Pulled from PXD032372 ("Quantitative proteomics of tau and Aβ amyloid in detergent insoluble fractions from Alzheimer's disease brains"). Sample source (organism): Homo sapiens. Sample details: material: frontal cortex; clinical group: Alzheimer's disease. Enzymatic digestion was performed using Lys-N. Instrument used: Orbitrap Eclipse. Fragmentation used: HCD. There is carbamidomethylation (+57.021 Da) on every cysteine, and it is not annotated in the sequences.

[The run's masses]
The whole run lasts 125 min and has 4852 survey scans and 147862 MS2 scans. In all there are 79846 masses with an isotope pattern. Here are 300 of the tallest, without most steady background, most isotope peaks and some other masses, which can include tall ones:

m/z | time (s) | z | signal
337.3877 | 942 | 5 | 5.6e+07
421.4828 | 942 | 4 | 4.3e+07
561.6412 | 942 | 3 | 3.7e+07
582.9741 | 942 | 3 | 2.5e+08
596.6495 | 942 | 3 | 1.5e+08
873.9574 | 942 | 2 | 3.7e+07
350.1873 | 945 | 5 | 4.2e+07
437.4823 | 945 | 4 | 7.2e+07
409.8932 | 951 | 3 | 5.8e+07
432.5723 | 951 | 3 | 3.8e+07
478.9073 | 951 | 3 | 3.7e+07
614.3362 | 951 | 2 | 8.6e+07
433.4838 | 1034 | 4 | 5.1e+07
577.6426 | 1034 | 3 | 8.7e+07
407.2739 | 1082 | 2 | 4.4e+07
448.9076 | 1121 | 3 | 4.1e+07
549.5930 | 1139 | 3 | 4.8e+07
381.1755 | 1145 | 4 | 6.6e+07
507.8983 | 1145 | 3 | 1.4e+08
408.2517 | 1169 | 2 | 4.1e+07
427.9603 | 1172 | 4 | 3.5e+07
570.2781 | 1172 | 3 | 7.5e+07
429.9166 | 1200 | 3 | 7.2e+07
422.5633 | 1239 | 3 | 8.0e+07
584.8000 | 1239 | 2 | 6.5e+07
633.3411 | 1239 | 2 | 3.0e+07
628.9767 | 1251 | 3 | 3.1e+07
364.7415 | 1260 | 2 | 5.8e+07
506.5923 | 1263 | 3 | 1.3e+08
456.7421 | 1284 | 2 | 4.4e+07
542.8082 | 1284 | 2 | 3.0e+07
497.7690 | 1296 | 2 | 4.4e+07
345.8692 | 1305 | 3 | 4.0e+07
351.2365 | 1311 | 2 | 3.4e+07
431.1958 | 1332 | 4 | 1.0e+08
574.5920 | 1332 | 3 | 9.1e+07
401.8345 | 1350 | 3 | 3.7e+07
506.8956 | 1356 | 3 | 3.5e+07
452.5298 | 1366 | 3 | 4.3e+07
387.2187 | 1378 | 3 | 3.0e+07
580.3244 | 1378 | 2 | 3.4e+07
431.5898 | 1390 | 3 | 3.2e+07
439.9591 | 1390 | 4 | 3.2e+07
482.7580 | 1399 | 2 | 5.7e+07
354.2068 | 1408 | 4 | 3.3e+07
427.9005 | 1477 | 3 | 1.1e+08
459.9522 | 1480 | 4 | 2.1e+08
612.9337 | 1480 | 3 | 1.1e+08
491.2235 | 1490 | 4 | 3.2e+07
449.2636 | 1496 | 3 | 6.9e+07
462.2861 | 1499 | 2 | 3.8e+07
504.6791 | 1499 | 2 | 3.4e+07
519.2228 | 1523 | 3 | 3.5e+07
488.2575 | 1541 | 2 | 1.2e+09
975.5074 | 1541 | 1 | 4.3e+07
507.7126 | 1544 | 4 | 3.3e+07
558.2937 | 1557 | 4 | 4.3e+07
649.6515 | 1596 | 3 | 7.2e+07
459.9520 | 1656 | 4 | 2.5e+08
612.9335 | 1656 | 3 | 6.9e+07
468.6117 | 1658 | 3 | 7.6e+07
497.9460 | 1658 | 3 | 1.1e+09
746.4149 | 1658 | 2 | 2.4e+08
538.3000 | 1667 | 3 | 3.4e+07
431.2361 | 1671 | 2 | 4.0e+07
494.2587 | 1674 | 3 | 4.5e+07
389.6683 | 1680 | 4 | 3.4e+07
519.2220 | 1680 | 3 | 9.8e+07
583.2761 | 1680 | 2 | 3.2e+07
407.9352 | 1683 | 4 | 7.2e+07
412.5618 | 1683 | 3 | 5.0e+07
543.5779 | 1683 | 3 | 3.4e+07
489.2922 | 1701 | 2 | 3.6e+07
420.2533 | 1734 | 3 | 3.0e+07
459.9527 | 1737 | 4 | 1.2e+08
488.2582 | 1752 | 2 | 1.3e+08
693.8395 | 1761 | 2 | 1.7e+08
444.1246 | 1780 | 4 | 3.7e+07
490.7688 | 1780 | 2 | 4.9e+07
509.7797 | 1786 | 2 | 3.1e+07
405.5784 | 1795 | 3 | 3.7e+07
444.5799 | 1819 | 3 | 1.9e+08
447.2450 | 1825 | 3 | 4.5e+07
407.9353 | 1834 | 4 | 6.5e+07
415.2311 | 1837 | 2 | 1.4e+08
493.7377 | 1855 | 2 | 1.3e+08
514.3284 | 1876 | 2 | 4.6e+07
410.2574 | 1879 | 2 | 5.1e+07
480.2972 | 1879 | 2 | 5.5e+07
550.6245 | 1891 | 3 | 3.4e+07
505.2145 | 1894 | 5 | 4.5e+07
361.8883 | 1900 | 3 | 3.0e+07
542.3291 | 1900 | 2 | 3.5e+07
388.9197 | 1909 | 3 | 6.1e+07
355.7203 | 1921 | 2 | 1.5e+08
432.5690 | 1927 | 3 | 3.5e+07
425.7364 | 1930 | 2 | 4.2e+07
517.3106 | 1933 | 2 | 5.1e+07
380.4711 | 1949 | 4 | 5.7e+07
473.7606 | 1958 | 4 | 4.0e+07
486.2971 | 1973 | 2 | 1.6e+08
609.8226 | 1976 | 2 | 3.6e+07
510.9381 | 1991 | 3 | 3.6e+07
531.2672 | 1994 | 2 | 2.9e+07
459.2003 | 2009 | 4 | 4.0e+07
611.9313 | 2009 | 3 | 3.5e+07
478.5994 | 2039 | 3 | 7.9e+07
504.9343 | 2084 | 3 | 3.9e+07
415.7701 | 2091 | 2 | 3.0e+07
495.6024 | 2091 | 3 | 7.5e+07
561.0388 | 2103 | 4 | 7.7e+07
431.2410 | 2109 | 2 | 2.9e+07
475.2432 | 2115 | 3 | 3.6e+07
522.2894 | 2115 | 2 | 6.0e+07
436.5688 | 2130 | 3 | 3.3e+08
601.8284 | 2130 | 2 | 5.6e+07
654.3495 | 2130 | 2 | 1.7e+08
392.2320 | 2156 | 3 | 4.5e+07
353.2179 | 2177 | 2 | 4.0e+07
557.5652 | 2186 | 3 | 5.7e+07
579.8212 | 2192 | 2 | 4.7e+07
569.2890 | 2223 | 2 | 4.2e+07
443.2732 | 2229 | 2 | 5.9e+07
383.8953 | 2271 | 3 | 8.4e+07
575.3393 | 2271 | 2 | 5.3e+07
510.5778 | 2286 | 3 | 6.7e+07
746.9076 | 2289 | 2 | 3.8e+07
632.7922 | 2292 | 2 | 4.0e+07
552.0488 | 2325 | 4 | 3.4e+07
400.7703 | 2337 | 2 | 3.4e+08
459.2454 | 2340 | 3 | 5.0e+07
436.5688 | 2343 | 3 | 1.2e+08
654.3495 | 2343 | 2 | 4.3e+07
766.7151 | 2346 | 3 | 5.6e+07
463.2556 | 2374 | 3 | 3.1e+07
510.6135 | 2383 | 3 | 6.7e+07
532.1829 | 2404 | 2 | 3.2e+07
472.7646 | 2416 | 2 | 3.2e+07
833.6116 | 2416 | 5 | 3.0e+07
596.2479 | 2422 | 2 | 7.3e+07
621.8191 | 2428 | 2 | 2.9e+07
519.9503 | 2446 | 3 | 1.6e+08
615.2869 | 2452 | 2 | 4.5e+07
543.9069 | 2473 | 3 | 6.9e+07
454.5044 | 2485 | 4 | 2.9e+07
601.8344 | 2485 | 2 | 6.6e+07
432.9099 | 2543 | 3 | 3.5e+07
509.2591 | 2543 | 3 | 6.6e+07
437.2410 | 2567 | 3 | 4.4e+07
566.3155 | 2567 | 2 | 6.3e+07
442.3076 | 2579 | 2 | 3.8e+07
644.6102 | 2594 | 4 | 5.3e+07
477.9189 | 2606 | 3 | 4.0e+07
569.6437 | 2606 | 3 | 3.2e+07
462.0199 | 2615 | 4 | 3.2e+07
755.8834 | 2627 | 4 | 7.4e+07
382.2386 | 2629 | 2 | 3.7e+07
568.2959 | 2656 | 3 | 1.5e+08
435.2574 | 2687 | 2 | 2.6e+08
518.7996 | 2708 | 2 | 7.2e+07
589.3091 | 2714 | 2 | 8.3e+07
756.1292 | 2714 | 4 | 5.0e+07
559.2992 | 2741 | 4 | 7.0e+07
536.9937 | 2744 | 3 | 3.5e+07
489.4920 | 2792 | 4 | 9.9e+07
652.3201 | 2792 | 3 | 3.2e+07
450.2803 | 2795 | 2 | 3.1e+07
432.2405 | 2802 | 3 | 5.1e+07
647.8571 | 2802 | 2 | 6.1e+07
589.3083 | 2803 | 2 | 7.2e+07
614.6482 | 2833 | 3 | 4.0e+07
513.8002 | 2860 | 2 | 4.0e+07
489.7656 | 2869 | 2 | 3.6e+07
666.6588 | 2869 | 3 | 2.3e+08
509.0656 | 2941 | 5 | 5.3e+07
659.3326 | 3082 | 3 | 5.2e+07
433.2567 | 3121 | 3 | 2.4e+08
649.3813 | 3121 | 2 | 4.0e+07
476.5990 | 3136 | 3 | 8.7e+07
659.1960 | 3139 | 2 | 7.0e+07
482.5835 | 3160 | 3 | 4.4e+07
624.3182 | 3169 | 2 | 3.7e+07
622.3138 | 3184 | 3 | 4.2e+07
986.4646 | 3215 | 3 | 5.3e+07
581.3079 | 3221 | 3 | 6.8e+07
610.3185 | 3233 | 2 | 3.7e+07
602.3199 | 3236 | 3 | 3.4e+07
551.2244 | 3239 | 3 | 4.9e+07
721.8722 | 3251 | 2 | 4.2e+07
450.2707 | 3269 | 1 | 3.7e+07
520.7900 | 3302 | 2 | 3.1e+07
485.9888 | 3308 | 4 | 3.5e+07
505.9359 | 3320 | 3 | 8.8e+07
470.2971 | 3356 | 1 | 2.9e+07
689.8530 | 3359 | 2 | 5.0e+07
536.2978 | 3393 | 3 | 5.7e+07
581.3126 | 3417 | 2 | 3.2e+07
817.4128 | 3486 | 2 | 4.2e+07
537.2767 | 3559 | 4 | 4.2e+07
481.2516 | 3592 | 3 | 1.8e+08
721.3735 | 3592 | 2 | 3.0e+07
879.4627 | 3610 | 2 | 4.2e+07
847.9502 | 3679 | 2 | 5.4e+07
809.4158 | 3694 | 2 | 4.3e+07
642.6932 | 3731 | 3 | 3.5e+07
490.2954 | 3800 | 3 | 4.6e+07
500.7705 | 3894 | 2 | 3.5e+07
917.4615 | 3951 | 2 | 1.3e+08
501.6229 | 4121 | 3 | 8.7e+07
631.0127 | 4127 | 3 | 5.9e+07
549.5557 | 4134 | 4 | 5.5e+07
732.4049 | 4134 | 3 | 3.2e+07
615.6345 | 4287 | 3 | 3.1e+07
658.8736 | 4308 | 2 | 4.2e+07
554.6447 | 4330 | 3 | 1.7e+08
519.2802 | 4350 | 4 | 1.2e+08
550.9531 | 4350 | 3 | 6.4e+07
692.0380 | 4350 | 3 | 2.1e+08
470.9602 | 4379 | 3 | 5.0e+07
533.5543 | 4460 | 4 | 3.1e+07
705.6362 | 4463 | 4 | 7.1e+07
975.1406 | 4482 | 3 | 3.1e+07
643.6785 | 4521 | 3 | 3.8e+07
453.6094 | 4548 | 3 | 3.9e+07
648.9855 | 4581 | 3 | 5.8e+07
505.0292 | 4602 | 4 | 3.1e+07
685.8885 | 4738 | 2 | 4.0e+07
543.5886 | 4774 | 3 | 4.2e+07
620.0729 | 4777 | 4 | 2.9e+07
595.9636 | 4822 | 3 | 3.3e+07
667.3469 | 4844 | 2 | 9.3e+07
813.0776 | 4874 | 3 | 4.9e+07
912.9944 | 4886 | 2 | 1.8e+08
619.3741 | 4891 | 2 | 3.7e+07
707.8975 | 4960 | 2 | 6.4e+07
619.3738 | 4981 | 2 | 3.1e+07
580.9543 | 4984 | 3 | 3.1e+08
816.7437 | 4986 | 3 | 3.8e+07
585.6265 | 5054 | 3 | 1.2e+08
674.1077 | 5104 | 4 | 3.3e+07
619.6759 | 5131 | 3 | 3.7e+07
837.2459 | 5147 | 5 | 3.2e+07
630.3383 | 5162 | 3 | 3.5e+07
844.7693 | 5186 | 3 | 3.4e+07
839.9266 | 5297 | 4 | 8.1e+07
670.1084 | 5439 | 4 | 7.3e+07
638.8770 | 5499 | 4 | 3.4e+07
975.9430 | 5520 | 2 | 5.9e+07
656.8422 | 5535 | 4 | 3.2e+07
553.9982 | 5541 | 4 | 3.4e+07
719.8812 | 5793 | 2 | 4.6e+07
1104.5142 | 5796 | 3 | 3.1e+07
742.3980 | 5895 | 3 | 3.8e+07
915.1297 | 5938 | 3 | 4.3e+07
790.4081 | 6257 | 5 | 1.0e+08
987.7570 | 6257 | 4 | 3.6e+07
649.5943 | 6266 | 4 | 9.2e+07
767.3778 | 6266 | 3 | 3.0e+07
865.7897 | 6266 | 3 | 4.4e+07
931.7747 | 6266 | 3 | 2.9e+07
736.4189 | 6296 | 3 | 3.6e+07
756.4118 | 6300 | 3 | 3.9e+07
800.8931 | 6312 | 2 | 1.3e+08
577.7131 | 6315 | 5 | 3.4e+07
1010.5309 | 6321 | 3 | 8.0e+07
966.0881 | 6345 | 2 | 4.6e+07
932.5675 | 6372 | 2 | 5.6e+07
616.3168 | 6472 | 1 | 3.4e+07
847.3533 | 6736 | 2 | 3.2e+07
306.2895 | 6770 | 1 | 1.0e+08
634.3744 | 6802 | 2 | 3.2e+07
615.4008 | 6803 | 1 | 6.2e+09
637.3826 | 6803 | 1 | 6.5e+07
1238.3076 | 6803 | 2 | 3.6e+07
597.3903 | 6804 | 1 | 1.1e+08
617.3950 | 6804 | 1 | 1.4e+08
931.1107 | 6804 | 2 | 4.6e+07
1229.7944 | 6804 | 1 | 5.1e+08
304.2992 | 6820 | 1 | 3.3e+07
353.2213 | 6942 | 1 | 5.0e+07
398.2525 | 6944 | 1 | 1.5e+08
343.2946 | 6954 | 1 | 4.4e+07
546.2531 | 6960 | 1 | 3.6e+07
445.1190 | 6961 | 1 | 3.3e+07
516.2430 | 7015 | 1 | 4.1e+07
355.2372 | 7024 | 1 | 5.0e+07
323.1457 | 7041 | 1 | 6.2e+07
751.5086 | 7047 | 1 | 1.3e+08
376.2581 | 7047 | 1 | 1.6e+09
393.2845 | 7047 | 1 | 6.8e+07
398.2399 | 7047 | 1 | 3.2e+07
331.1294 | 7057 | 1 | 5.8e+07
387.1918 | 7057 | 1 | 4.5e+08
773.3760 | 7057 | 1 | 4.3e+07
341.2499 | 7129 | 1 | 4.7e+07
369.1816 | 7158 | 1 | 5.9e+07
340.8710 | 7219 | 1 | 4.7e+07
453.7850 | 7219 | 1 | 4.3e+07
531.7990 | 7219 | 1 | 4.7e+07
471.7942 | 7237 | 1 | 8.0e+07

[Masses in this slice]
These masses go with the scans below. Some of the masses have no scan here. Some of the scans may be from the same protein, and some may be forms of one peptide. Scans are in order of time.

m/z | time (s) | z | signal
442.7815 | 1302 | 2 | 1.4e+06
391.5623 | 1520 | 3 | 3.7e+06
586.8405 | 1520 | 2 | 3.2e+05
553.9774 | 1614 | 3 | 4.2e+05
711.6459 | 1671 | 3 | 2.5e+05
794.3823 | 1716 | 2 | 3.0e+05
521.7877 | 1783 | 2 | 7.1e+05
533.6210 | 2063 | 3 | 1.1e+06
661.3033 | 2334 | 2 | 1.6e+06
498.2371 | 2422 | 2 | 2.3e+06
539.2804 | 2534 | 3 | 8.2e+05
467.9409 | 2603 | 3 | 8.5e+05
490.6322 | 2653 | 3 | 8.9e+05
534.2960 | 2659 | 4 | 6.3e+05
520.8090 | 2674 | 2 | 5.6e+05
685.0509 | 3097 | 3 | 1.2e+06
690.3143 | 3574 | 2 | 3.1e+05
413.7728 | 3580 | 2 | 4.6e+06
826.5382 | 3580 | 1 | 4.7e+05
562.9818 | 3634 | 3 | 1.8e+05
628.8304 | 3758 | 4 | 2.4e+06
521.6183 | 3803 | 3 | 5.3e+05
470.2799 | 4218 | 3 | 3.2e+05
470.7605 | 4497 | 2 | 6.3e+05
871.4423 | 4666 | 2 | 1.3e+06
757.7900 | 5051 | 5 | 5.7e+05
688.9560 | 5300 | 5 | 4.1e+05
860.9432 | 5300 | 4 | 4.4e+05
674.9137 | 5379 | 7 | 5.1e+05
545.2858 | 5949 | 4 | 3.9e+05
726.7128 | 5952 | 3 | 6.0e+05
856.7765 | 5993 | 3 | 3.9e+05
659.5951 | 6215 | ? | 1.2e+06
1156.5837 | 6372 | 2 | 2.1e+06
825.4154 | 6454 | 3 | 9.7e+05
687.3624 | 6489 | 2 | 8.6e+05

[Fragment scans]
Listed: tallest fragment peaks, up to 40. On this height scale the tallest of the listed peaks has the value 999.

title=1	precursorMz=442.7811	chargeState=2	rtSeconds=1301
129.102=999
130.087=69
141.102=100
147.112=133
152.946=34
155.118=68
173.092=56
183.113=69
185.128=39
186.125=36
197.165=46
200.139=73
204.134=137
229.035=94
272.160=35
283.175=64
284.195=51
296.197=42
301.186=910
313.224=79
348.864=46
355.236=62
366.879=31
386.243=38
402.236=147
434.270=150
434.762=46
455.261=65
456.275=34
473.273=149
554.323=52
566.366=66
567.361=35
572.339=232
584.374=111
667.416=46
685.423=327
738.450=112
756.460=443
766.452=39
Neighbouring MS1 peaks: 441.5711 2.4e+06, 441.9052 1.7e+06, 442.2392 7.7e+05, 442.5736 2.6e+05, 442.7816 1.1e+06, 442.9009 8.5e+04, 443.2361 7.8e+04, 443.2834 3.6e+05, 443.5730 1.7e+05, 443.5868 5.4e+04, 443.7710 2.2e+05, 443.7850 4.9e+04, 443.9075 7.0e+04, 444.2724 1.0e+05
Likeliest peptide: KALVATPGK
Confidence in the match: almost certain, 99%
Explained peaks: 129.102 -> y1-H2O, 301.186 -> y3, 756.460 -> y8, 685.423 -> y7, 572.339 -> y6, 434.270 -> parent-NH3^2, 473.273 -> y5, 402.236 -> y4, 204.134 -> y2, 147.112 -> y1, 738.450 -> b8, 584.374 -> b6, 313.224 -> b3, 200.139 -> b2, 183.113 -> b2-NH3, 130.087 -> y1-NH3, 566.366 -> b6-H2O, 455.261 -> y5-H2O, 283.175 -> y3-H2O, 355.236 -> int ALVA, 173.092 -> int AT, 554.323 -> y6-H2O, 284.195 -> int ALV, 667.416 -> y7-H2O, 296.197 -> b3-NH3, 185.128 -> int AL, 186.125 -> y2-H2O, 272.160 -> int VAT

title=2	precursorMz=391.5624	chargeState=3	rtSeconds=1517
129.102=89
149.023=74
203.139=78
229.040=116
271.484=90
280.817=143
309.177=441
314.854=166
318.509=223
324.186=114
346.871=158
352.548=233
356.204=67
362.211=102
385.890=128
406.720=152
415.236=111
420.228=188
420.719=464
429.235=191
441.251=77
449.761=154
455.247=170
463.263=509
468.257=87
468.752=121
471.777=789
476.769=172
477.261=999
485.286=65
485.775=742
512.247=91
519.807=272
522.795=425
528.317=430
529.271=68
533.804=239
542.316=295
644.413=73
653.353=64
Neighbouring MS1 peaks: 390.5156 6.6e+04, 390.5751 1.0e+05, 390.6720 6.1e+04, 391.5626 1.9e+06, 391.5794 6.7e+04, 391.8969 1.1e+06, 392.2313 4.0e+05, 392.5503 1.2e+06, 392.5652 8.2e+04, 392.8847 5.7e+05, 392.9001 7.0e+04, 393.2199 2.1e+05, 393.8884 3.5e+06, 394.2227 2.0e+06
Likeliest peptide: KERDARTLLA
Confidence in the match: almost certain, 99%
Explained peaks: 477.261 -> b8-NH3^2, 485.775 -> b8^2, 420.719 -> b7-NH3^2, 522.795 -> y9^2, 542.316 -> b9^2, 533.804 -> b9-NH3^2, 429.235 -> b7^2, 420.228 -> b7-H2O^2, 476.769 -> b8-H2O^2, 449.761 -> y8-NH3^2, 385.890 -> parent-NH3^3, 512.247 -> b4-NH3, 203.139 -> y2, 644.413 -> y6, 529.271 -> b4

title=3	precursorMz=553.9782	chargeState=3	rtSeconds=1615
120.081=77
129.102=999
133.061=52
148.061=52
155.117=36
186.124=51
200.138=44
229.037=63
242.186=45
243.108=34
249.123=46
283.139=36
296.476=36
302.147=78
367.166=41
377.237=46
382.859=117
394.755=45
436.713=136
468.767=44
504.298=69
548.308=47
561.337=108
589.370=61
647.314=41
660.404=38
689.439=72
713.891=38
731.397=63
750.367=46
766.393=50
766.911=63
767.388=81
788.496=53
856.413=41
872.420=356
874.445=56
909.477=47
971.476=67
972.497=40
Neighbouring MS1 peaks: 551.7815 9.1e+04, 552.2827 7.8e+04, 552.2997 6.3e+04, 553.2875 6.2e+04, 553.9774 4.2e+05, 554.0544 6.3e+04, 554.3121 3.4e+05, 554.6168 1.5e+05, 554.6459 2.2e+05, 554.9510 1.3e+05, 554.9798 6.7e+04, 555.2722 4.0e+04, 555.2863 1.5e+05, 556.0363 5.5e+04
Likeliest peptide: KATFIKVPQNQNGKS
Confidence in the match: highly likely, 90%
Explained peaks: 872.420 -> y8, 436.713 -> y8^2, 561.337 -> b5, 120.081 -> Imm-F, 689.439 -> b6, 971.476 -> y9, 788.496 -> b7, 548.308 -> parent-NH3^3, 394.755 -> b7^2, 200.138 -> b2, 647.314 -> y6, 713.891 -> b13^2

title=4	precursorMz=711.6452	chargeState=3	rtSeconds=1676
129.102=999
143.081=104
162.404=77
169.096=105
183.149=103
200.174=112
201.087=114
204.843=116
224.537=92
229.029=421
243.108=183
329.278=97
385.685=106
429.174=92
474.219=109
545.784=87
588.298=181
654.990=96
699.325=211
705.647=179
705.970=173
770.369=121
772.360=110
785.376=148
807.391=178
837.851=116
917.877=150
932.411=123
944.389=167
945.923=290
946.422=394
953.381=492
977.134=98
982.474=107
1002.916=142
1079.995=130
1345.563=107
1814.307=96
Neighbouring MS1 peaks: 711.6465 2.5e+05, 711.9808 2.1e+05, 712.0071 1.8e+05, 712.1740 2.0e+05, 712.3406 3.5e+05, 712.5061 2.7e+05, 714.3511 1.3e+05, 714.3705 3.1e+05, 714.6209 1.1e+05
Likeliest peptide: KVACAEEWQESRTEGEHS
Confidence in the match: highly likely, 90%
Explained peaks: 953.381 -> y16^2, 946.422 -> b16^2 13C, 945.923 -> b16^2, 243.108 -> y2, 705.647 -> parent-H2O^3, 705.970 -> parent-NH3^3, 944.389 -> y16-H2O^2, 917.877 -> y15^2, 1002.916 -> y17^2, 837.851 -> y14^2, 200.174 -> a2, 1345.563 -> y11, 385.685 -> b7-H2O^2, 429.174 -> y4

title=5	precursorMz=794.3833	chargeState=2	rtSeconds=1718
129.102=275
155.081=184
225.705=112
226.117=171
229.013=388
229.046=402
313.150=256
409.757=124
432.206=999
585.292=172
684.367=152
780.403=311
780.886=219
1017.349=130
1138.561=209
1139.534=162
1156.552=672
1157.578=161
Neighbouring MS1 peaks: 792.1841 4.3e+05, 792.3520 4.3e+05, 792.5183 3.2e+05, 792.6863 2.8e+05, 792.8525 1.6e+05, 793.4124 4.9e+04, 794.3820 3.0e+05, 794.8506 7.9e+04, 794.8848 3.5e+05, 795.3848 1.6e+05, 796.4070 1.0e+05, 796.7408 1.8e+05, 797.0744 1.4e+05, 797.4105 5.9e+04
Likeliest peptide: KSNPSAVAGNETPGAST
Confidence in the match: about even, 60%
Explained peaks: 432.206 -> y5, 1156.552 -> b12, 313.150 -> b3-NH3, 1138.561 -> b12-H2O, 155.081 -> int PG, 585.292 -> b6, 226.117 -> int PGA, 1139.534 -> b12-NH3, 684.367 -> b7

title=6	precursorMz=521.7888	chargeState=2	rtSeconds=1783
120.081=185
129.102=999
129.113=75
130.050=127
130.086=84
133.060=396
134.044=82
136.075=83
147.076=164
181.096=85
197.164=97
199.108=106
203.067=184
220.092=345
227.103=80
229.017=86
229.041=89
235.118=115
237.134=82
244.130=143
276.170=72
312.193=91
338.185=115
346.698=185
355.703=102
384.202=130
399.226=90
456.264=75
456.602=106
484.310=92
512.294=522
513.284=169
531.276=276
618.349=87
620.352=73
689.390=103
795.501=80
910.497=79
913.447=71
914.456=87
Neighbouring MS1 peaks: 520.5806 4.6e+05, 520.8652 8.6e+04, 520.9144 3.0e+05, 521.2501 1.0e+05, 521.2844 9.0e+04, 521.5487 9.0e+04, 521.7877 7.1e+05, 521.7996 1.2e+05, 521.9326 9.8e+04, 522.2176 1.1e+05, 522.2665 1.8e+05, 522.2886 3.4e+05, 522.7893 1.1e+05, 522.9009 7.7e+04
Likeliest peptide: KFVHPTLSN
Confidence in the match: almost certain, 99%
Explained peaks: 512.294 -> b4, 133.060 -> y1, 220.092 -> y2, 531.276 -> y5, 346.698 -> b6-H2O^2, 120.081 -> Imm-F, 203.067 -> y2-NH3, 513.284 -> parent-NH3^2, 384.202 -> y7^2, 235.118 -> int HP, 199.108 -> int PT, 355.703 -> b6^2, 312.193 -> int PTL, 399.226 -> int PTLS, 914.456 -> y8, 181.096 -> int PT-H2O, 237.134 -> int VH, 910.497 -> b8, 276.170 -> b2

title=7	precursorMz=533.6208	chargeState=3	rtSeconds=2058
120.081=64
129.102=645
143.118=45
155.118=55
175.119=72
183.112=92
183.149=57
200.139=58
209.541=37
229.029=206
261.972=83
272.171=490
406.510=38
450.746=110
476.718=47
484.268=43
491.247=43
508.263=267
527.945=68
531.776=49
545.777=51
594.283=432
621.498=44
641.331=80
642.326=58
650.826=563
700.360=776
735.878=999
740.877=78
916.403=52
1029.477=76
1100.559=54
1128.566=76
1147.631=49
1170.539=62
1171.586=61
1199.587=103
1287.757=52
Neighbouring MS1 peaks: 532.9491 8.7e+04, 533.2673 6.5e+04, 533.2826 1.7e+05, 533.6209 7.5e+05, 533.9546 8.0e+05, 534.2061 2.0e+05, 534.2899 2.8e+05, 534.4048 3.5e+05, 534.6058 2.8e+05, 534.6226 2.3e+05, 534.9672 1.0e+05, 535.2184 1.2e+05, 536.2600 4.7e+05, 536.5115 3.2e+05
Likeliest peptide: KAVLGDDEITREPR
Confidence in the match: almost certain, 99%
Explained peaks: 735.878 -> y13^2, 700.360 -> y12^2, 650.826 -> y11^2, 272.171 -> y2, 594.283 -> y10^2, 508.263 -> y8^2, 450.746 -> y7^2, 183.112 -> b2-NH3, 641.331 -> y5-NH3, 175.119 -> y1, 527.945 -> parent-NH3^3, 1170.539 -> y10-NH3, 200.139 -> b2

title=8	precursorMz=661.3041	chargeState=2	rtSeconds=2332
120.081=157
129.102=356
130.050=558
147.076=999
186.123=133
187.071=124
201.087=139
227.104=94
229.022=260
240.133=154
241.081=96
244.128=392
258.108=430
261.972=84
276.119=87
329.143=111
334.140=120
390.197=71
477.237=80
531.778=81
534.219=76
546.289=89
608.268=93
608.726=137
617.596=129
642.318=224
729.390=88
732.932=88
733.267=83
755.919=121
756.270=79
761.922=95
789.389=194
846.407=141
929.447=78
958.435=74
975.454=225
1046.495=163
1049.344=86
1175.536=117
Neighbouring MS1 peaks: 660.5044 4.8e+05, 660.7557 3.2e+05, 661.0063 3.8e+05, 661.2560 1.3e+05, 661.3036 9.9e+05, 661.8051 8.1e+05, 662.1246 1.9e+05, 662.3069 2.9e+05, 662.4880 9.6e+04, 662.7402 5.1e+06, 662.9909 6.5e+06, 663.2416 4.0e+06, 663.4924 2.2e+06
Likeliest peptide: not identified

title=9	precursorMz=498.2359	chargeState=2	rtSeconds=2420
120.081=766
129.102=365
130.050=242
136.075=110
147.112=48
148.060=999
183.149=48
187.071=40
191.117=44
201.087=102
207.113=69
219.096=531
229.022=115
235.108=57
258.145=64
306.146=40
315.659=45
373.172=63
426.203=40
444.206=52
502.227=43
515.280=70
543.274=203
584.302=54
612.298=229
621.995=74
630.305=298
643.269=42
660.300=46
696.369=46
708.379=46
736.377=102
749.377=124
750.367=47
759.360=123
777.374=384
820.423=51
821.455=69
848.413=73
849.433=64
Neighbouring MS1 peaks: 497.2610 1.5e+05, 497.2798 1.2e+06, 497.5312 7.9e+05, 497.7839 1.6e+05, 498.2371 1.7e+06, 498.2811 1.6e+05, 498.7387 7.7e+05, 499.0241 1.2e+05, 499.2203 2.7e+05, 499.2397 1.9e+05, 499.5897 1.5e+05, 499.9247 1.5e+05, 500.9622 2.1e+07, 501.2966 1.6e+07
Likeliest peptide: KEDAVSFAE
Confidence in the match: almost certain, 99%
Explained peaks: 148.060 -> y1, 120.081 -> Imm-F, 219.096 -> y2, 777.374 -> b7, 630.305 -> b6, 130.050 -> y1-H2O, 612.298 -> b6-H2O, 543.274 -> b5, 749.377 -> a7, 759.360 -> b7-H2O, 201.087 -> y2-H2O, 848.413 -> b8, 515.280 -> a5, 207.113 -> int SF-CO, 258.145 -> b2, 373.172 -> b3, 235.108 -> int SF, 444.206 -> b4, 820.423 -> a8, 315.659 -> b6^2, 306.146 -> int SFA, 187.071 -> int DA, 426.203 -> b4-H2O

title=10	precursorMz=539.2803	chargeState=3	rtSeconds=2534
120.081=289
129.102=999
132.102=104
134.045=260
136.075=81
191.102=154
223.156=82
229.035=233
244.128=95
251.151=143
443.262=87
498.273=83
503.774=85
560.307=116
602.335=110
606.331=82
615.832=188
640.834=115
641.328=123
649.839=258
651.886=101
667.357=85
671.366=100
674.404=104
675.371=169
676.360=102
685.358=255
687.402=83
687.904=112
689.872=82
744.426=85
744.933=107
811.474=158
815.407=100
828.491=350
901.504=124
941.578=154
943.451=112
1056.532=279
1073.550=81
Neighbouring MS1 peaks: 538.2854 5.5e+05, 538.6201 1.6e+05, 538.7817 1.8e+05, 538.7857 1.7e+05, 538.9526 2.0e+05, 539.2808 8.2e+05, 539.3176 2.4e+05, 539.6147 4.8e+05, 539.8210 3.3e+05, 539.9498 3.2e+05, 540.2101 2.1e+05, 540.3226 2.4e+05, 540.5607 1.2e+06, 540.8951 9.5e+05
Likeliest peptide: KLGGSQEDQIKNAID
Confidence in the match: highly likely, 90%
Explained peaks: 1056.532 -> b10, 134.045 -> y1, 649.839 -> b12^2, 685.358 -> b13^2, 641.328 -> b12-NH3^2, 560.307 -> y5, 640.834 -> b12-H2O^2, 943.451 -> b9, 443.262 -> b5

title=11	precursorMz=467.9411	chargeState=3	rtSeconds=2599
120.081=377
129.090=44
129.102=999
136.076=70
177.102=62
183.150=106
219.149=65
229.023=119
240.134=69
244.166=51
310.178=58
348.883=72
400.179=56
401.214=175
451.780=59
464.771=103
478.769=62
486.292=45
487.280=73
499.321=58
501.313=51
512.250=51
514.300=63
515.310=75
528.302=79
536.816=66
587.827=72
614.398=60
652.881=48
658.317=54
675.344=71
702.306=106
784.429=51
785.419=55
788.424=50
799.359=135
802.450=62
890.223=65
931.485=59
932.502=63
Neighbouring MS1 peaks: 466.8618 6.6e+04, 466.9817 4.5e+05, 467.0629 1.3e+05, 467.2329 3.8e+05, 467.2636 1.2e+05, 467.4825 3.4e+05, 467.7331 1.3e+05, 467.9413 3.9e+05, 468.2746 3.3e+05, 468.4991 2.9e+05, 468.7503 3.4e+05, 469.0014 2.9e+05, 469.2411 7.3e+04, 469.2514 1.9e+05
Likeliest peptide: KVFGNEIKLEKP
Confidence in the match: almost certain, 99%
Explained peaks: 120.081 -> Imm-F, 528.302 -> b5-H2O, 515.310 -> b9^2, 587.827 -> y10^2, 675.344 -> b6, 514.300 -> y9^2, 614.398 -> y5, 499.321 -> int KLEK, 658.317 -> b6-NH3, 244.166 -> y2, 788.424 -> b7, 486.292 -> y4

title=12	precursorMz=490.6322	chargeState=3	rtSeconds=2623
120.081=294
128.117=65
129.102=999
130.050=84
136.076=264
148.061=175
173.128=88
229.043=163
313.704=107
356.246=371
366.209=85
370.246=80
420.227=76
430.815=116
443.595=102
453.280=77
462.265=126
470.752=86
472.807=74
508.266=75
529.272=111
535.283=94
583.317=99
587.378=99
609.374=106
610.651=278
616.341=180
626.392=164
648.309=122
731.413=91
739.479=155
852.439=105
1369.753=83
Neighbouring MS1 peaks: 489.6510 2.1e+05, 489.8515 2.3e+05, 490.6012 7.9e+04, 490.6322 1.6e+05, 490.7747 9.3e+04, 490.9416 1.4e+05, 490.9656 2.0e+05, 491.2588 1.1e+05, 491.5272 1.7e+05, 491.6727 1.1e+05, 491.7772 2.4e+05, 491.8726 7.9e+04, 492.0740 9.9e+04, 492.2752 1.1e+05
Likeliest peptide: KERVLIPVKQYP
Confidence in the match: highly likely, 90%
Explained peaks: 136.076 -> Imm-Y, 626.392 -> b5, 739.479 -> b6, 313.704 -> b5^2, 609.374 -> b5-NH3, 587.378 -> b10-H2O^2, 535.283 -> y4, 731.413 -> y6, 366.209 -> y6^2, 370.246 -> b6^2, 420.227 -> int KQY

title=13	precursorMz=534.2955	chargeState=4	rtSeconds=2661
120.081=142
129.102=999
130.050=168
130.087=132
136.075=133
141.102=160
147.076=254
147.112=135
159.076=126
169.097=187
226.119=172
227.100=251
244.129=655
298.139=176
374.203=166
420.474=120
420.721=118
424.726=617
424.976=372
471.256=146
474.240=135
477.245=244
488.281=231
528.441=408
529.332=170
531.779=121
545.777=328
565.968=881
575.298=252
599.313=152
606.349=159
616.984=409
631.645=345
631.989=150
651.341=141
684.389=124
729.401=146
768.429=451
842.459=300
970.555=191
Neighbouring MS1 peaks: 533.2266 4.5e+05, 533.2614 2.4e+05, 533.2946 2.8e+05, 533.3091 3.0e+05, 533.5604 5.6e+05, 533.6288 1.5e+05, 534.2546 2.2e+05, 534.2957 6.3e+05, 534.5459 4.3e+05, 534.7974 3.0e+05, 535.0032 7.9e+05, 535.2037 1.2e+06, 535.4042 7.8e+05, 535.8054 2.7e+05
Likeliest peptide: KSASPQPAFHLKPDTPVSVK
Confidence in the match: highly likely, 90%
Explained peaks: 129.102 -> y1-H2O, 768.429 -> y14^2, 842.459 -> y8, 970.555 -> y9, 529.332 -> y5, 374.203 -> b4, 599.313 -> b6, 471.256 -> b5, 120.081 -> Imm-F, 147.112 -> y1, 130.087 -> y1-NH3, 684.389 -> y12^2

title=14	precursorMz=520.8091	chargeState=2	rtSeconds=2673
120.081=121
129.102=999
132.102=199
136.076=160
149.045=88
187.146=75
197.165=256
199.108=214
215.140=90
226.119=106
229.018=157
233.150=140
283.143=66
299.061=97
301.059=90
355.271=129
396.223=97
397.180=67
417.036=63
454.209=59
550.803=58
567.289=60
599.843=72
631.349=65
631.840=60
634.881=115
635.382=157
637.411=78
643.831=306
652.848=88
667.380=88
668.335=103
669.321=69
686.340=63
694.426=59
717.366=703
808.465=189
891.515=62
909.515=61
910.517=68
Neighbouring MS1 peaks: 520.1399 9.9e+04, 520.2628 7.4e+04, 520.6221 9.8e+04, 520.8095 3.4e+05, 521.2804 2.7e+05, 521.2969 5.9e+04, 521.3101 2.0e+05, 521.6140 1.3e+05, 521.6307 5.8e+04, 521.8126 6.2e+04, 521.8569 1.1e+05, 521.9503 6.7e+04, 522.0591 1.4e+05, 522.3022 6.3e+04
Likeliest peptide: KILGPQGNTI
Confidence in the match: almost certain, 99%
Explained peaks: 132.102 -> y1, 808.465 -> b8, 233.150 -> y2, 355.271 -> b3, 668.335 -> y7-H2O, 396.223 -> b8-NH3^2, 215.140 -> y2-H2O, 637.411 -> b6, 669.321 -> y7-NH3, 910.517 -> b9 13C, 686.340 -> y7, 891.515 -> b9-H2O, 909.515 -> b9, 694.426 -> b7

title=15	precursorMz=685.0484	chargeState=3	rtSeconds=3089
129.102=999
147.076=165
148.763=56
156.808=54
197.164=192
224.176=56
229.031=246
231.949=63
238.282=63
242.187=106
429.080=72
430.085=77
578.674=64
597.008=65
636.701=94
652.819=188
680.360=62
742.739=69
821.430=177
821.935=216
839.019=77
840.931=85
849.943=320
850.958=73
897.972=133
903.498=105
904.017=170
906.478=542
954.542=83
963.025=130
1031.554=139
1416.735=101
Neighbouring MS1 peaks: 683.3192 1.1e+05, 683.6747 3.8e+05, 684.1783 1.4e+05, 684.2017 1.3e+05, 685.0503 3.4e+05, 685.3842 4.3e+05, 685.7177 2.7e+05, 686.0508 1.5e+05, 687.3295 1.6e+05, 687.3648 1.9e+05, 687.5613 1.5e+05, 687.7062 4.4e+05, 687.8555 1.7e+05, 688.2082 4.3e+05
Likeliest peptide: KILGPQGNTIKRLQEETGA
Confidence in the match: almost certain, 99%
Explained peaks: 906.478 -> y17^2, 849.943 -> y16^2, 821.935 -> y15^2 13C, 821.430 -> y15^2, 147.076 -> y2, 1031.554 -> y9, 897.972 -> y17-NH3^2, 963.025 -> y18^2, 242.187 -> b2, 903.498 -> b16^2, 1416.735 -> y13, 840.931 -> y16-H2O^2, 680.360 -> y12^2, 224.176 -> b2-H2O

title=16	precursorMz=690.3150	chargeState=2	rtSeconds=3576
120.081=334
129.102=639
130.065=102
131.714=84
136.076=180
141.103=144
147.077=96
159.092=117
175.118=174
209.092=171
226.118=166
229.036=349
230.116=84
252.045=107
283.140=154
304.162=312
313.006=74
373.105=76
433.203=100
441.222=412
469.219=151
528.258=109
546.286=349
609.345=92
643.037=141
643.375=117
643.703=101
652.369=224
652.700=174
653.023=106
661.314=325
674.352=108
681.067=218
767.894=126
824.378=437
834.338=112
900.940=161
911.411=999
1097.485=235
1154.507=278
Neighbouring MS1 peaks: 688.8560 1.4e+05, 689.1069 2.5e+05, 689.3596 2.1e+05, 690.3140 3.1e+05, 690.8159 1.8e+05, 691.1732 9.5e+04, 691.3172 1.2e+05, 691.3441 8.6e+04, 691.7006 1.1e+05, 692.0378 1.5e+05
Likeliest peptide: KN(-17.03)GWSYDIEER
Confidence in the match: more likely than not, 70%
Explained peaks: 911.411 -> y7, 824.378 -> y6, 441.222 -> a4, 546.286 -> y4, 661.314 -> y5, 304.162 -> y2, 1154.507 -> y9, 1097.485 -> y8, 136.076 -> Imm-Y, 175.118 -> y1, 209.092 -> b2-NH3, 226.118 -> b2, 283.140 -> b3, 469.219 -> b4, 159.092 -> Imm-W, 834.338 -> b7, 433.203 -> y3

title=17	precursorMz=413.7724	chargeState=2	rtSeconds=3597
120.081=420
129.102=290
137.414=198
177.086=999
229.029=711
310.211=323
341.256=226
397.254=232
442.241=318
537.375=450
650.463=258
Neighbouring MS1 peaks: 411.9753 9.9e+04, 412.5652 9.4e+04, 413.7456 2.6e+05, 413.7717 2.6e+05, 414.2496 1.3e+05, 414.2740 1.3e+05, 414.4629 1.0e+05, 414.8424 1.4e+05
Likeliest peptide: KLVPVLSA
Confidence in the match: highly likely, 90%
Explained peaks: 177.086 -> y2, 537.375 -> b5, 310.211 -> int LVP, 650.463 -> b6, 341.256 -> b3

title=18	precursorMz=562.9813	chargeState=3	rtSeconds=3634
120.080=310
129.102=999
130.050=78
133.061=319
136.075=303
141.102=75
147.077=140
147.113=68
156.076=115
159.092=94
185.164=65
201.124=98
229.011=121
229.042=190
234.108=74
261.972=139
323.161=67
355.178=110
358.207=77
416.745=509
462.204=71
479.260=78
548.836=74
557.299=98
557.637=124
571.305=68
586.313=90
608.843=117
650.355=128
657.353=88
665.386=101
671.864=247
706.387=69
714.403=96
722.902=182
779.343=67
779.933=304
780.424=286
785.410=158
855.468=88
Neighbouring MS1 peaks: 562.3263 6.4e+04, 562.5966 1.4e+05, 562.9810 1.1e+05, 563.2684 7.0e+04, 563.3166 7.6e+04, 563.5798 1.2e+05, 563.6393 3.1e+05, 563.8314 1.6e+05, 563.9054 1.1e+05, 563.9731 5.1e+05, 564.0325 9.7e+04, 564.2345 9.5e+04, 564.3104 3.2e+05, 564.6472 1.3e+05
Likeliest peptide: KNDLAVVDVRIGMTR
Confidence in the match: highly likely, 90%
Explained peaks: 416.745 -> y7^2, 779.933 -> y14^2, 722.902 -> y13^2, 557.637 -> parent-NH3^3 13C, 608.843 -> y11^2, 665.386 -> y12^2, 557.299 -> parent-NH3^3, 855.468 -> b8, 358.207 -> y6-H2O^2, 706.387 -> b13^2

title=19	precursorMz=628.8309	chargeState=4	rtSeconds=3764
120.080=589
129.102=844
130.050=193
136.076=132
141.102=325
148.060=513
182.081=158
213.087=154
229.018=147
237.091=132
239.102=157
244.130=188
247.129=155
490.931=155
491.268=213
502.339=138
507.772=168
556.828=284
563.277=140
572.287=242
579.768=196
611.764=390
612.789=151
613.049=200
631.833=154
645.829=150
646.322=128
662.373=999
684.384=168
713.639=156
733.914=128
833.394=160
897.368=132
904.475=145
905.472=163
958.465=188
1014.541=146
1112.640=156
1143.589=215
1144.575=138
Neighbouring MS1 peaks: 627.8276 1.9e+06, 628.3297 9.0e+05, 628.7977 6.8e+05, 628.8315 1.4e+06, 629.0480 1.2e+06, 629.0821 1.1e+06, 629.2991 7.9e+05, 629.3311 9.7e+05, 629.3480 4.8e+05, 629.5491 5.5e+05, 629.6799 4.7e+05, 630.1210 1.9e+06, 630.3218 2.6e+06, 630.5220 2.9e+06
Likeliest peptide: KLIFPERIDPNPADSQKSTQVE
Confidence in the match: highly likely, 90%
Explained peaks: 662.373 -> b11^2, 120.080 -> Imm-F, 148.060 -> y1, 556.828 -> b9^2, 130.050 -> y1-H2O, 1112.640 -> b9, 247.129 -> y2, 502.339 -> b4

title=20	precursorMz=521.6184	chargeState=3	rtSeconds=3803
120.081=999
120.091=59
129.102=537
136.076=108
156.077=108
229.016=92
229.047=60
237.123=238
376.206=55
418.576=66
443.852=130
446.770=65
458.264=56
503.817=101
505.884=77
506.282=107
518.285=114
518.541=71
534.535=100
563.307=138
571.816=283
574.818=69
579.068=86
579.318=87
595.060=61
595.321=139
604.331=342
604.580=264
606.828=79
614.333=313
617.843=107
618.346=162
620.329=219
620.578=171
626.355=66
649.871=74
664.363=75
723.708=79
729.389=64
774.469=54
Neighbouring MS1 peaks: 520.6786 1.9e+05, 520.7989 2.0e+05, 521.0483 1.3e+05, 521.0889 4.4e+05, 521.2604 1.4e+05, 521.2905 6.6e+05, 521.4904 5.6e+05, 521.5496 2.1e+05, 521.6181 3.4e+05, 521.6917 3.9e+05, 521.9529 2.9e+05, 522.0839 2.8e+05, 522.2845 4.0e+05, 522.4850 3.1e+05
Likeliest peptide: KSAPELKTGISDVFA
Confidence in the match: about even, 60%
Explained peaks: 120.081 -> Imm-F, 614.333 -> b12^2, 237.123 -> y2, 626.355 -> b6

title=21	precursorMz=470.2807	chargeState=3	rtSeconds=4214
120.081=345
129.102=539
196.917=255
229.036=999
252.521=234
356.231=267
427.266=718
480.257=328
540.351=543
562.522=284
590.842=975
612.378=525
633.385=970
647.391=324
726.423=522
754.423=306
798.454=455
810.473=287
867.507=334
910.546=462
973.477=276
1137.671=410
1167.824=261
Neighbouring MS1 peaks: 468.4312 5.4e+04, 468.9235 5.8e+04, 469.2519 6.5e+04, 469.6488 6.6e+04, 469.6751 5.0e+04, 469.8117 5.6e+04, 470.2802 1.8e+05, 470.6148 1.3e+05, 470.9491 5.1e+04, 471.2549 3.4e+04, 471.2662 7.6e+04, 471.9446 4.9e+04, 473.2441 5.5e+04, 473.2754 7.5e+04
Likeliest peptide: KGAVAIADAIRGGLP
Confidence in the match: almost certain, 99%
Explained peaks: 590.842 -> b13^2, 427.266 -> b5, 540.351 -> b6, 612.378 -> y6, 726.423 -> b8, 910.546 -> b10, 798.454 -> y8, 120.081 -> b3-H2O^2, 647.391 -> b14^2, 356.231 -> b4

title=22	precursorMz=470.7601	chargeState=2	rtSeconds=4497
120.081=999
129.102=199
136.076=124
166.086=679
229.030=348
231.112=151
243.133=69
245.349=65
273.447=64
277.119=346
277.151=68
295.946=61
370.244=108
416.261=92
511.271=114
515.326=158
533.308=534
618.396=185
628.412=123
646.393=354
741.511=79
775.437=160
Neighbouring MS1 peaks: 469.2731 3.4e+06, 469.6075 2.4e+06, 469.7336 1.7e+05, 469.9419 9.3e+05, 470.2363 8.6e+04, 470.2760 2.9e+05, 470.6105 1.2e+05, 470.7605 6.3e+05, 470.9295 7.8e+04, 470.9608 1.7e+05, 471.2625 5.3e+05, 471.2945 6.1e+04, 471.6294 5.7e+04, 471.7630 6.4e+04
Likeliest peptide: KGIAYIEF
Confidence in the match: almost certain, 99%
Explained peaks: 120.081 -> Imm-F, 166.086 -> y1, 533.308 -> b5, 646.393 -> b6, 277.119 -> y2-H2O, 618.396 -> a6, 775.437 -> b7, 136.076 -> Imm-Y, 370.244 -> b4, 243.133 -> int IE

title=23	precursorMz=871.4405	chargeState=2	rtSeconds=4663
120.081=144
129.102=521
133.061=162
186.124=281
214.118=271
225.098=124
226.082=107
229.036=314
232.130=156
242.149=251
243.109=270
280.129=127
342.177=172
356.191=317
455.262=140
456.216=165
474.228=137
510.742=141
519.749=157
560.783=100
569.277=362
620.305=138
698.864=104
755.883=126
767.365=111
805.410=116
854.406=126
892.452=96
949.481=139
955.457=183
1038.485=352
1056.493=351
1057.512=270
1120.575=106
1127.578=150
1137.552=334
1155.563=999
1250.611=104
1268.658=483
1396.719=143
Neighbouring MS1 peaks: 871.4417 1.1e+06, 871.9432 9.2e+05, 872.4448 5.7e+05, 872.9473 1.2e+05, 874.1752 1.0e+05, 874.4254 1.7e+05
Likeliest peptide: KFTAGDFSTTVIQNVN
Confidence in the match: almost certain, 99%
Explained peaks: 1155.563 -> b11, 1268.658 -> b12, 569.277 -> b11-H2O^2, 1038.485 -> b10-H2O, 1056.493 -> b10, 1137.552 -> b11-H2O, 356.191 -> int IQN, 214.118 -> y2-H2O, 243.109 -> int QN, 242.149 -> int IQ, 955.457 -> b9, 342.177 -> int QNV, 133.061 -> y1, 519.749 -> b10-H2O^2, 232.130 -> y2, 1127.578 -> a11, 120.081 -> Imm-F, 1396.719 -> b13, 455.262 -> int VIQN, 620.305 -> b6, 474.228 -> y4, 755.883 -> b14^2, 854.406 -> b8, 805.410 -> b15^2, 767.365 -> b7, 698.864 -> b13^2

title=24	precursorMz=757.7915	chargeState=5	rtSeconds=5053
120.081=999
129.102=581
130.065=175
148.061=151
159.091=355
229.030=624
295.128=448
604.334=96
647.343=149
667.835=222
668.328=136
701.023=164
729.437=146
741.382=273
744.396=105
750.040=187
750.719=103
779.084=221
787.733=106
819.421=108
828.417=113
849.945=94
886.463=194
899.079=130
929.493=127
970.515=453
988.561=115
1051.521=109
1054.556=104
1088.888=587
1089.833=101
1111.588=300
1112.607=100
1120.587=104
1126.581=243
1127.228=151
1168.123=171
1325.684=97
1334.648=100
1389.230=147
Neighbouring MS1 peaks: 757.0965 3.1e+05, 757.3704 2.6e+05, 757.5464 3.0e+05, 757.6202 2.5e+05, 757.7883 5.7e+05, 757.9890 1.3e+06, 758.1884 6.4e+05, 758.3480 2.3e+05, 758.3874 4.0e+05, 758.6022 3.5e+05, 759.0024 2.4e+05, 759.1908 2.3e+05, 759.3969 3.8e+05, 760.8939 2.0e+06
Likeliest peptide: KSEKDLEQRRAAGEVLEPANLLAEEKDEDLLFE
Confidence in the match: highly likely, 90%
Explained peaks: 120.081 -> Imm-F, 1088.888 -> b29^3, 970.515 -> b17^2, 295.128 -> y2, 1111.588 -> b20^2, 741.382 -> b20^3, 1126.581 -> b30^3, 779.084 -> b21^3, 1168.123 -> b21^2, 148.061 -> y1, 647.343 -> b17^3, 1389.230 -> b25^2, 1054.556 -> b19^2, 604.334 -> b16^3

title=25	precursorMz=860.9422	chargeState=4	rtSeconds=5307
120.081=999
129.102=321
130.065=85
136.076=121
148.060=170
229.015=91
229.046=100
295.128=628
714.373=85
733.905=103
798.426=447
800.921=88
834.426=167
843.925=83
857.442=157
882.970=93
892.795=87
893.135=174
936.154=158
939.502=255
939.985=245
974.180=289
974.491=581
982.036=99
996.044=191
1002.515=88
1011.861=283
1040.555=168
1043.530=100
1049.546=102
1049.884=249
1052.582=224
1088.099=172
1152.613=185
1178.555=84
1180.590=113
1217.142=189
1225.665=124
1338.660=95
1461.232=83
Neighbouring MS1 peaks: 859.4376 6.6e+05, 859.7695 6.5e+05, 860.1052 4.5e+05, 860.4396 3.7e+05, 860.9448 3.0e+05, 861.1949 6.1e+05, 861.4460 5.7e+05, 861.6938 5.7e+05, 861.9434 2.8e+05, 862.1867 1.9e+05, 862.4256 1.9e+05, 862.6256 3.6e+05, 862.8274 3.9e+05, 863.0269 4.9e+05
Compared with scan 24, this peptide measures about 344.18 Da lighter. The peaks in common include scan 24's y1 and y2. Shifted by that mass, divided by the ion's charge: that scan's b17^2 to 798.426 (b14^2 here), b20^2 to 939.502 (b17^2 here), b21^2 to 996.044 (b18^2 here), b25^2 to 1217.142 (b22^2 here), b30^3 to 1011.861 (b27^3 here).
Likeliest peptide: KDLEQRRAAGEVLEPANLLAEEKDEDLLFE
Confidence in the match: highly likely, 90%
Explained peaks: 120.081 -> Imm-F, 295.128 -> y2, 798.426 -> b14^2, 1011.861 -> b27^3, 939.502 -> b17^2, 1049.884 -> b28^3 13C, 1052.582 -> b19^2, 996.044 -> b18^2, 1217.142 -> b22^2, 1152.613 -> b21^2, 893.135 -> b24^3 13C, 1088.099 -> b20^2, 148.060 -> y1, 733.905 -> b13^2, 1049.546 -> b28^3, 892.795 -> b24^3, 1178.555 -> y21-NH3^2

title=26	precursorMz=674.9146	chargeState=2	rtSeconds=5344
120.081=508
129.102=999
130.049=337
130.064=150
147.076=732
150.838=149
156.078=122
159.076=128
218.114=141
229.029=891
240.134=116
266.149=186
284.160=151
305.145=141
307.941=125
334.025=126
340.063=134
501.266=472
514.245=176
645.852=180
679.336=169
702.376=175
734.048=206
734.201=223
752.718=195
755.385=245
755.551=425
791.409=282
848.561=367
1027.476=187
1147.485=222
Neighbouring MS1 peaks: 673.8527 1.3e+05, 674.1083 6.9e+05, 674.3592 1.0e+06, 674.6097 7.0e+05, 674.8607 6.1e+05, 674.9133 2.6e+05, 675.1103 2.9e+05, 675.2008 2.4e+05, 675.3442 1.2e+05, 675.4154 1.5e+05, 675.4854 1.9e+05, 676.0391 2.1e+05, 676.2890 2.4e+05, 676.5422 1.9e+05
Likeliest peptide: KLPSIPLVPVSAQ
Confidence in the match: highly likely, 90%
Explained peaks: 147.076 -> y1, 501.266 -> y5, 848.561 -> b8, 130.049 -> y1-NH3, 266.149 -> int PVS-H2O, 284.160 -> int PVS, 218.114 -> y2, 305.145 -> y3

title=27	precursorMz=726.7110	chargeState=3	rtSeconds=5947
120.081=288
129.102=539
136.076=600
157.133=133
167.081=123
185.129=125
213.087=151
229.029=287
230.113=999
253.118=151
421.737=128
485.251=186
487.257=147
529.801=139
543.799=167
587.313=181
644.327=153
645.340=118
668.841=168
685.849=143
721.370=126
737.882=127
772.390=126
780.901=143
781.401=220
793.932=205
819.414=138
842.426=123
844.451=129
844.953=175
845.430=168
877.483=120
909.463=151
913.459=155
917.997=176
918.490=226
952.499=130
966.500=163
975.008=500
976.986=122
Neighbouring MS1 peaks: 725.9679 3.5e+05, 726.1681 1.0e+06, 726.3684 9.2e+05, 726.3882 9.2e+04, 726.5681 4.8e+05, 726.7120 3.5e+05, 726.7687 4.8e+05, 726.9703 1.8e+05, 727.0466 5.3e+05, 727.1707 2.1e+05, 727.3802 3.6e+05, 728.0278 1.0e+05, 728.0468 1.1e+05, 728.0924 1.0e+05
Likeliest peptide: KSDSKALDLLDRMLTFNPN
Confidence in the match: highly likely, 90%
Explained peaks: 230.113 -> y2, 975.008 -> b17^2, 120.081 -> Imm-F, 781.401 -> y13^2, 793.932 -> b14^2, 917.997 -> b16^2, 844.953 -> b15^2 13C, 845.430 -> b8, 966.500 -> b17-NH3^2, 213.087 -> y2-NH3, 909.463 -> b16-NH3^2, 844.451 -> b15^2, 772.390 -> y13-H2O^2

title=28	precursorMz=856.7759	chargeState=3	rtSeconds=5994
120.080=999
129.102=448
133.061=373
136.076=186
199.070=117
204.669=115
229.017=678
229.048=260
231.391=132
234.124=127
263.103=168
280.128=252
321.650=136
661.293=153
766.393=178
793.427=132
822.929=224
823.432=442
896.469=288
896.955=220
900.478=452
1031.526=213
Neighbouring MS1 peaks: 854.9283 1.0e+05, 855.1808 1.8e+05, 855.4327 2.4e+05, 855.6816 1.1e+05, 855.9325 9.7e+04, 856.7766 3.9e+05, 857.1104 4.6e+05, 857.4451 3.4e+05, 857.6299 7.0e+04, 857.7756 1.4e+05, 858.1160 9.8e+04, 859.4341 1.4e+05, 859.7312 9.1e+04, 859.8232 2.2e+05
Likeliest peptide: KQKVEGTEPTTAFNLFVGNLNFN
Confidence in the match: highly likely, 90%
Explained peaks: 120.080 -> b2-H2O^2, 900.478 -> b8, 823.432 -> b15^2 13C, 133.061 -> y1, 896.469 -> b16^2, 280.128 -> y2, 822.929 -> b15^2, 1031.526 -> b19^2, 766.393 -> b14^2, 263.103 -> y2-NH3, 661.293 -> y6-NH3

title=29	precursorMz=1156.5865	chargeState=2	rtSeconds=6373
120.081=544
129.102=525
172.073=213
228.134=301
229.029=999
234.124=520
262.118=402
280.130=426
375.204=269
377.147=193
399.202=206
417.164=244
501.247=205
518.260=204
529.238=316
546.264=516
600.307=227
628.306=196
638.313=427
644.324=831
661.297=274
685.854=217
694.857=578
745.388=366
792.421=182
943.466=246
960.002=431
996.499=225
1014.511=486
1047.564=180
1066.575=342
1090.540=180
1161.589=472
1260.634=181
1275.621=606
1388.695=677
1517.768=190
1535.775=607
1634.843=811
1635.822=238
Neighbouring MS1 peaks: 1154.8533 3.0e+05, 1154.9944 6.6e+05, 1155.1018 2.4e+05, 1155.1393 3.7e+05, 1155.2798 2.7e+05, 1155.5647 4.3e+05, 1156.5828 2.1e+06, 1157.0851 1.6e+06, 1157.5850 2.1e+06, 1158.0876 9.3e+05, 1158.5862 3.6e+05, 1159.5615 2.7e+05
Relative to scan 28, this peptide measures about 256.15 Da lighter. The peaks in common include that scan's y2. Shifted by that mass, divided by the ion's charge: scan 28's b8 to 644.324 (b6 here), b14^2 to 638.313 (b12^2 here), b15^2 to 694.857 (b13^2 here).
Likeliest peptide: KVEGTEPTTAFNLFVGNLNFN
Confidence in the match: highly likely, 90%
Explained peaks: 644.324 -> b6, 1634.843 -> b15, 1388.695 -> b13, 1535.775 -> b14, 1275.621 -> b12, 694.857 -> b13^2, 120.081 -> Imm-F, 1014.511 -> b10, 1161.589 -> b11, 960.002 -> b18^2, 638.313 -> b12^2, 280.130 -> y2, 262.118 -> y2-H2O, 228.134 -> int NL, 661.297 -> y6-NH3, 375.204 -> int FNL, 943.466 -> b9, 417.164 -> int EGTE, 996.499 -> b10-H2O, 685.854 -> b13-H2O^2, 172.073 -> int GN, 518.260 -> int PTTAF, 377.147 -> y3-NH3, 1517.768 -> b14-H2O, 1090.540 -> b20^2

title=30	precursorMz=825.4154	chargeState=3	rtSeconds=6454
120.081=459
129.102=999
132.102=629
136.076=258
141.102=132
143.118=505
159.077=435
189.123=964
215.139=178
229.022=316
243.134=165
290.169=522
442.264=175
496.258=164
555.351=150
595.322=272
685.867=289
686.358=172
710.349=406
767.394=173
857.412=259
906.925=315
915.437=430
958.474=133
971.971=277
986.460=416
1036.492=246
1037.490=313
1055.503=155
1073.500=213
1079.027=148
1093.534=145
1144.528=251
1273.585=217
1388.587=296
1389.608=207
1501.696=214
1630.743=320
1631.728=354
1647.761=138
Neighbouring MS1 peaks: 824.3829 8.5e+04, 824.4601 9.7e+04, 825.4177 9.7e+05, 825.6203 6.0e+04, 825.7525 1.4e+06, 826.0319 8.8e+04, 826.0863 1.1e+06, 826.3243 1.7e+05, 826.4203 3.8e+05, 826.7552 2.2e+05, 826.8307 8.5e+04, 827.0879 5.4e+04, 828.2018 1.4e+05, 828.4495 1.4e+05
Likeliest peptide: KFGYVDFESAEDLEKALELTGL
Confidence in the match: almost certain, 99%
Explained peaks: 189.123 -> y2, 132.102 -> y1, 290.169 -> y3, 120.081 -> Imm-F, 159.077 -> int SA, 915.437 -> b16^2, 986.460 -> b8, 710.349 -> b6, 1630.743 -> b14, 906.925 -> b16-NH3^2, 1388.587 -> b12, 971.971 -> b17^2, 595.322 -> b5, 857.412 -> b7, 136.076 -> Imm-Y, 1144.528 -> b10, 1036.492 -> b18^2, 1273.585 -> b11, 1501.696 -> b13, 1073.500 -> b9, 215.139 -> int LT, 442.264 -> int LEKA, 243.134 -> int LE, 496.258 -> b4, 1055.503 -> b9-H2O

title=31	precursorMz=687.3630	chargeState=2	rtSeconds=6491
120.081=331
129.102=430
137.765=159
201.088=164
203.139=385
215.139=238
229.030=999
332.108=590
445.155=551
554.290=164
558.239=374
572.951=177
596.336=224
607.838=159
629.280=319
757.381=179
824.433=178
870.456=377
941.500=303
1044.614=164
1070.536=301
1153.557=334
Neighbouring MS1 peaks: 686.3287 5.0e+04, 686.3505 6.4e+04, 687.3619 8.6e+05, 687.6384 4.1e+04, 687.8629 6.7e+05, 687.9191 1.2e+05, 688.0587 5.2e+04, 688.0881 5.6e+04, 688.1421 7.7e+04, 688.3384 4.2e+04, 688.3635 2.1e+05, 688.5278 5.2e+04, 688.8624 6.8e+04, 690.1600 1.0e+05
Likeliest peptide: (+42.01)-ASEDIAKLAETLA
Confidence in the match: almost certain, 99%
Explained peaks: 332.108 -> int SED, 445.155 -> b4, 203.139 -> y2, 870.456 -> b8, 558.239 -> b5, 1153.557 -> b11-H2O, 629.280 -> b6, 941.500 -> b9, 1070.536 -> b10, 215.139 -> int TL, 757.381 -> b7, 1044.614 -> y10, 201.088 -> b2

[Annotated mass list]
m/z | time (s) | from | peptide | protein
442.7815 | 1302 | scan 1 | KALVATPGK | NCL
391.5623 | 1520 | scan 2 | KERDARTLLA | NCL
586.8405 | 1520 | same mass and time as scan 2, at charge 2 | KERDARTLLA | NCL
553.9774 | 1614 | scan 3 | KATFIKVPQNQNGKS | NCL
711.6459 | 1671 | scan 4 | KVACAEEWQESRTEGEHS | TIPRL
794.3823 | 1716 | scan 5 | KSNPSAVAGNETPGAST (uncertain) | TJP2, if the peptide is right
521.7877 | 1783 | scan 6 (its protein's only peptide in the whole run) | KFVHPTLSN | REEP2 (rests on one peptide)
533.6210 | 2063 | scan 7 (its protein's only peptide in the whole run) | KAVLGDDEITREPR | DLG1 (rests on one peptide)
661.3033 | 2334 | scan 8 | unlabelled | -
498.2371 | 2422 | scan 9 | KEDAVSFAE | NDUFS4
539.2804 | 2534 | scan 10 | KLGGSQEDQIKNAID | TALDO1
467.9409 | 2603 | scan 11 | KVFGNEIKLEKP | NCL
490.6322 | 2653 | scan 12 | KERVLIPVKQYP | KHDRBS1
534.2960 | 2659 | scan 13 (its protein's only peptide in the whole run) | KSASPQPAFHLKPDTPVSVK | PCDH9 (rests on one peptide)
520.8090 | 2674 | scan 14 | KILGPQGNTI | KHDRBS1
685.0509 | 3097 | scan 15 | KILGPQGNTIKRLQEETGA | KHDRBS1
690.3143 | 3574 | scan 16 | KN(-17.03)GWSYDIEER (uncertain) | NDUFS4, if the peptide is right
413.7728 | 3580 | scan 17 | KLVPVLSA | TALDO1
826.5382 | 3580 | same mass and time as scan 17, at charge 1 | KLVPVLSA | TALDO1
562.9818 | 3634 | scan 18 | KNDLAVVDVRIGMTR | NCL
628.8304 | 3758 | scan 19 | KLIFPERIDPNPADSQKSTQVE | TIPRL
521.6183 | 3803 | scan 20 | KSAPELKTGISDVFA (uncertain) | NCL, if the peptide is right
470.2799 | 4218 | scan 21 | KGAVAIADAIRGGLP | RANGAP1
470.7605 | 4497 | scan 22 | KGIAYIEF | NCL
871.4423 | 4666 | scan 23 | KFTAGDFSTTVIQNVN | ATP6V1D
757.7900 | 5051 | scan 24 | KSEKDLEQRRAAGEVLEPANLLAEEKDEDLLFE | ATP6V1D
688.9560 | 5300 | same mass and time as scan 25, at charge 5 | KDLEQRRAAGEVLEPANLLAEEKDEDLLFE | ATP6V1D
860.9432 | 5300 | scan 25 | KDLEQRRAAGEVLEPANLLAEEKDEDLLFE | ATP6V1D
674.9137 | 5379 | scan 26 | KLPSIPLVPVSAQ | TOMM34
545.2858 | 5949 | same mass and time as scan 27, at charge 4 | KSDSKALDLLDRMLTFNPN | MAPK3
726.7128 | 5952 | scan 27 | KSDSKALDLLDRMLTFNPN | MAPK3
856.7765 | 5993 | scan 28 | KQKVEGTEPTTAFNLFVGNLNFN | NCL
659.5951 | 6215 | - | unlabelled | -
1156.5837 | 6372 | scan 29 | KVEGTEPTTAFNLFVGNLNFN | NCL
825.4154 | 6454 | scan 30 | KFGYVDFESAEDLEKALELTGL | NCL
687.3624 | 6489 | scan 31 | (+42.01)-ASEDIAKLAETLA | RANGAP1

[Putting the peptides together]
- Scans 1, 2, 3, 11, 18, 22, 28, 29 and 30: 9 peptides of Nucleolin (NCL, P19338). These scans cover residues 116-124, 295-317, 333-381, 388-397, 429-436 and 508-522 of its 710 residues. Scan 20 may belong here too.
- Scans 4 and 19: 2 peptides of TIP41-like protein (TIPRL, O75663). These scans cover residues 84-101 and 251-272 of its 272 residues.
- Scans 10 and 17: 2 peptides of Transaldolase (TALDO1, P37837). These scans cover residues 71-85 and 269-276 of its 337 residues.
- Scans 12, 14 and 15: 3 peptides of KH domain-containing, RNA-binding, signal transduction-associated protein 1 (KHDRBS1, Q07666). These scans cover residues 157-168 and 175-193 of its 443 residues.
- Scans 21 and 31: 2 peptides of Ran GTPase-activating protein 1 (RANGAP1, P46060). These scans cover residues 2-14 and 279-293 of its 587 residues.
- Scans 23, 24 and 25: 3 peptides of V-type proton ATPase subunit D (ATP6V1D, Q9Y5K8). These scans cover residues 73-88 and 215-247 of its 247 residues.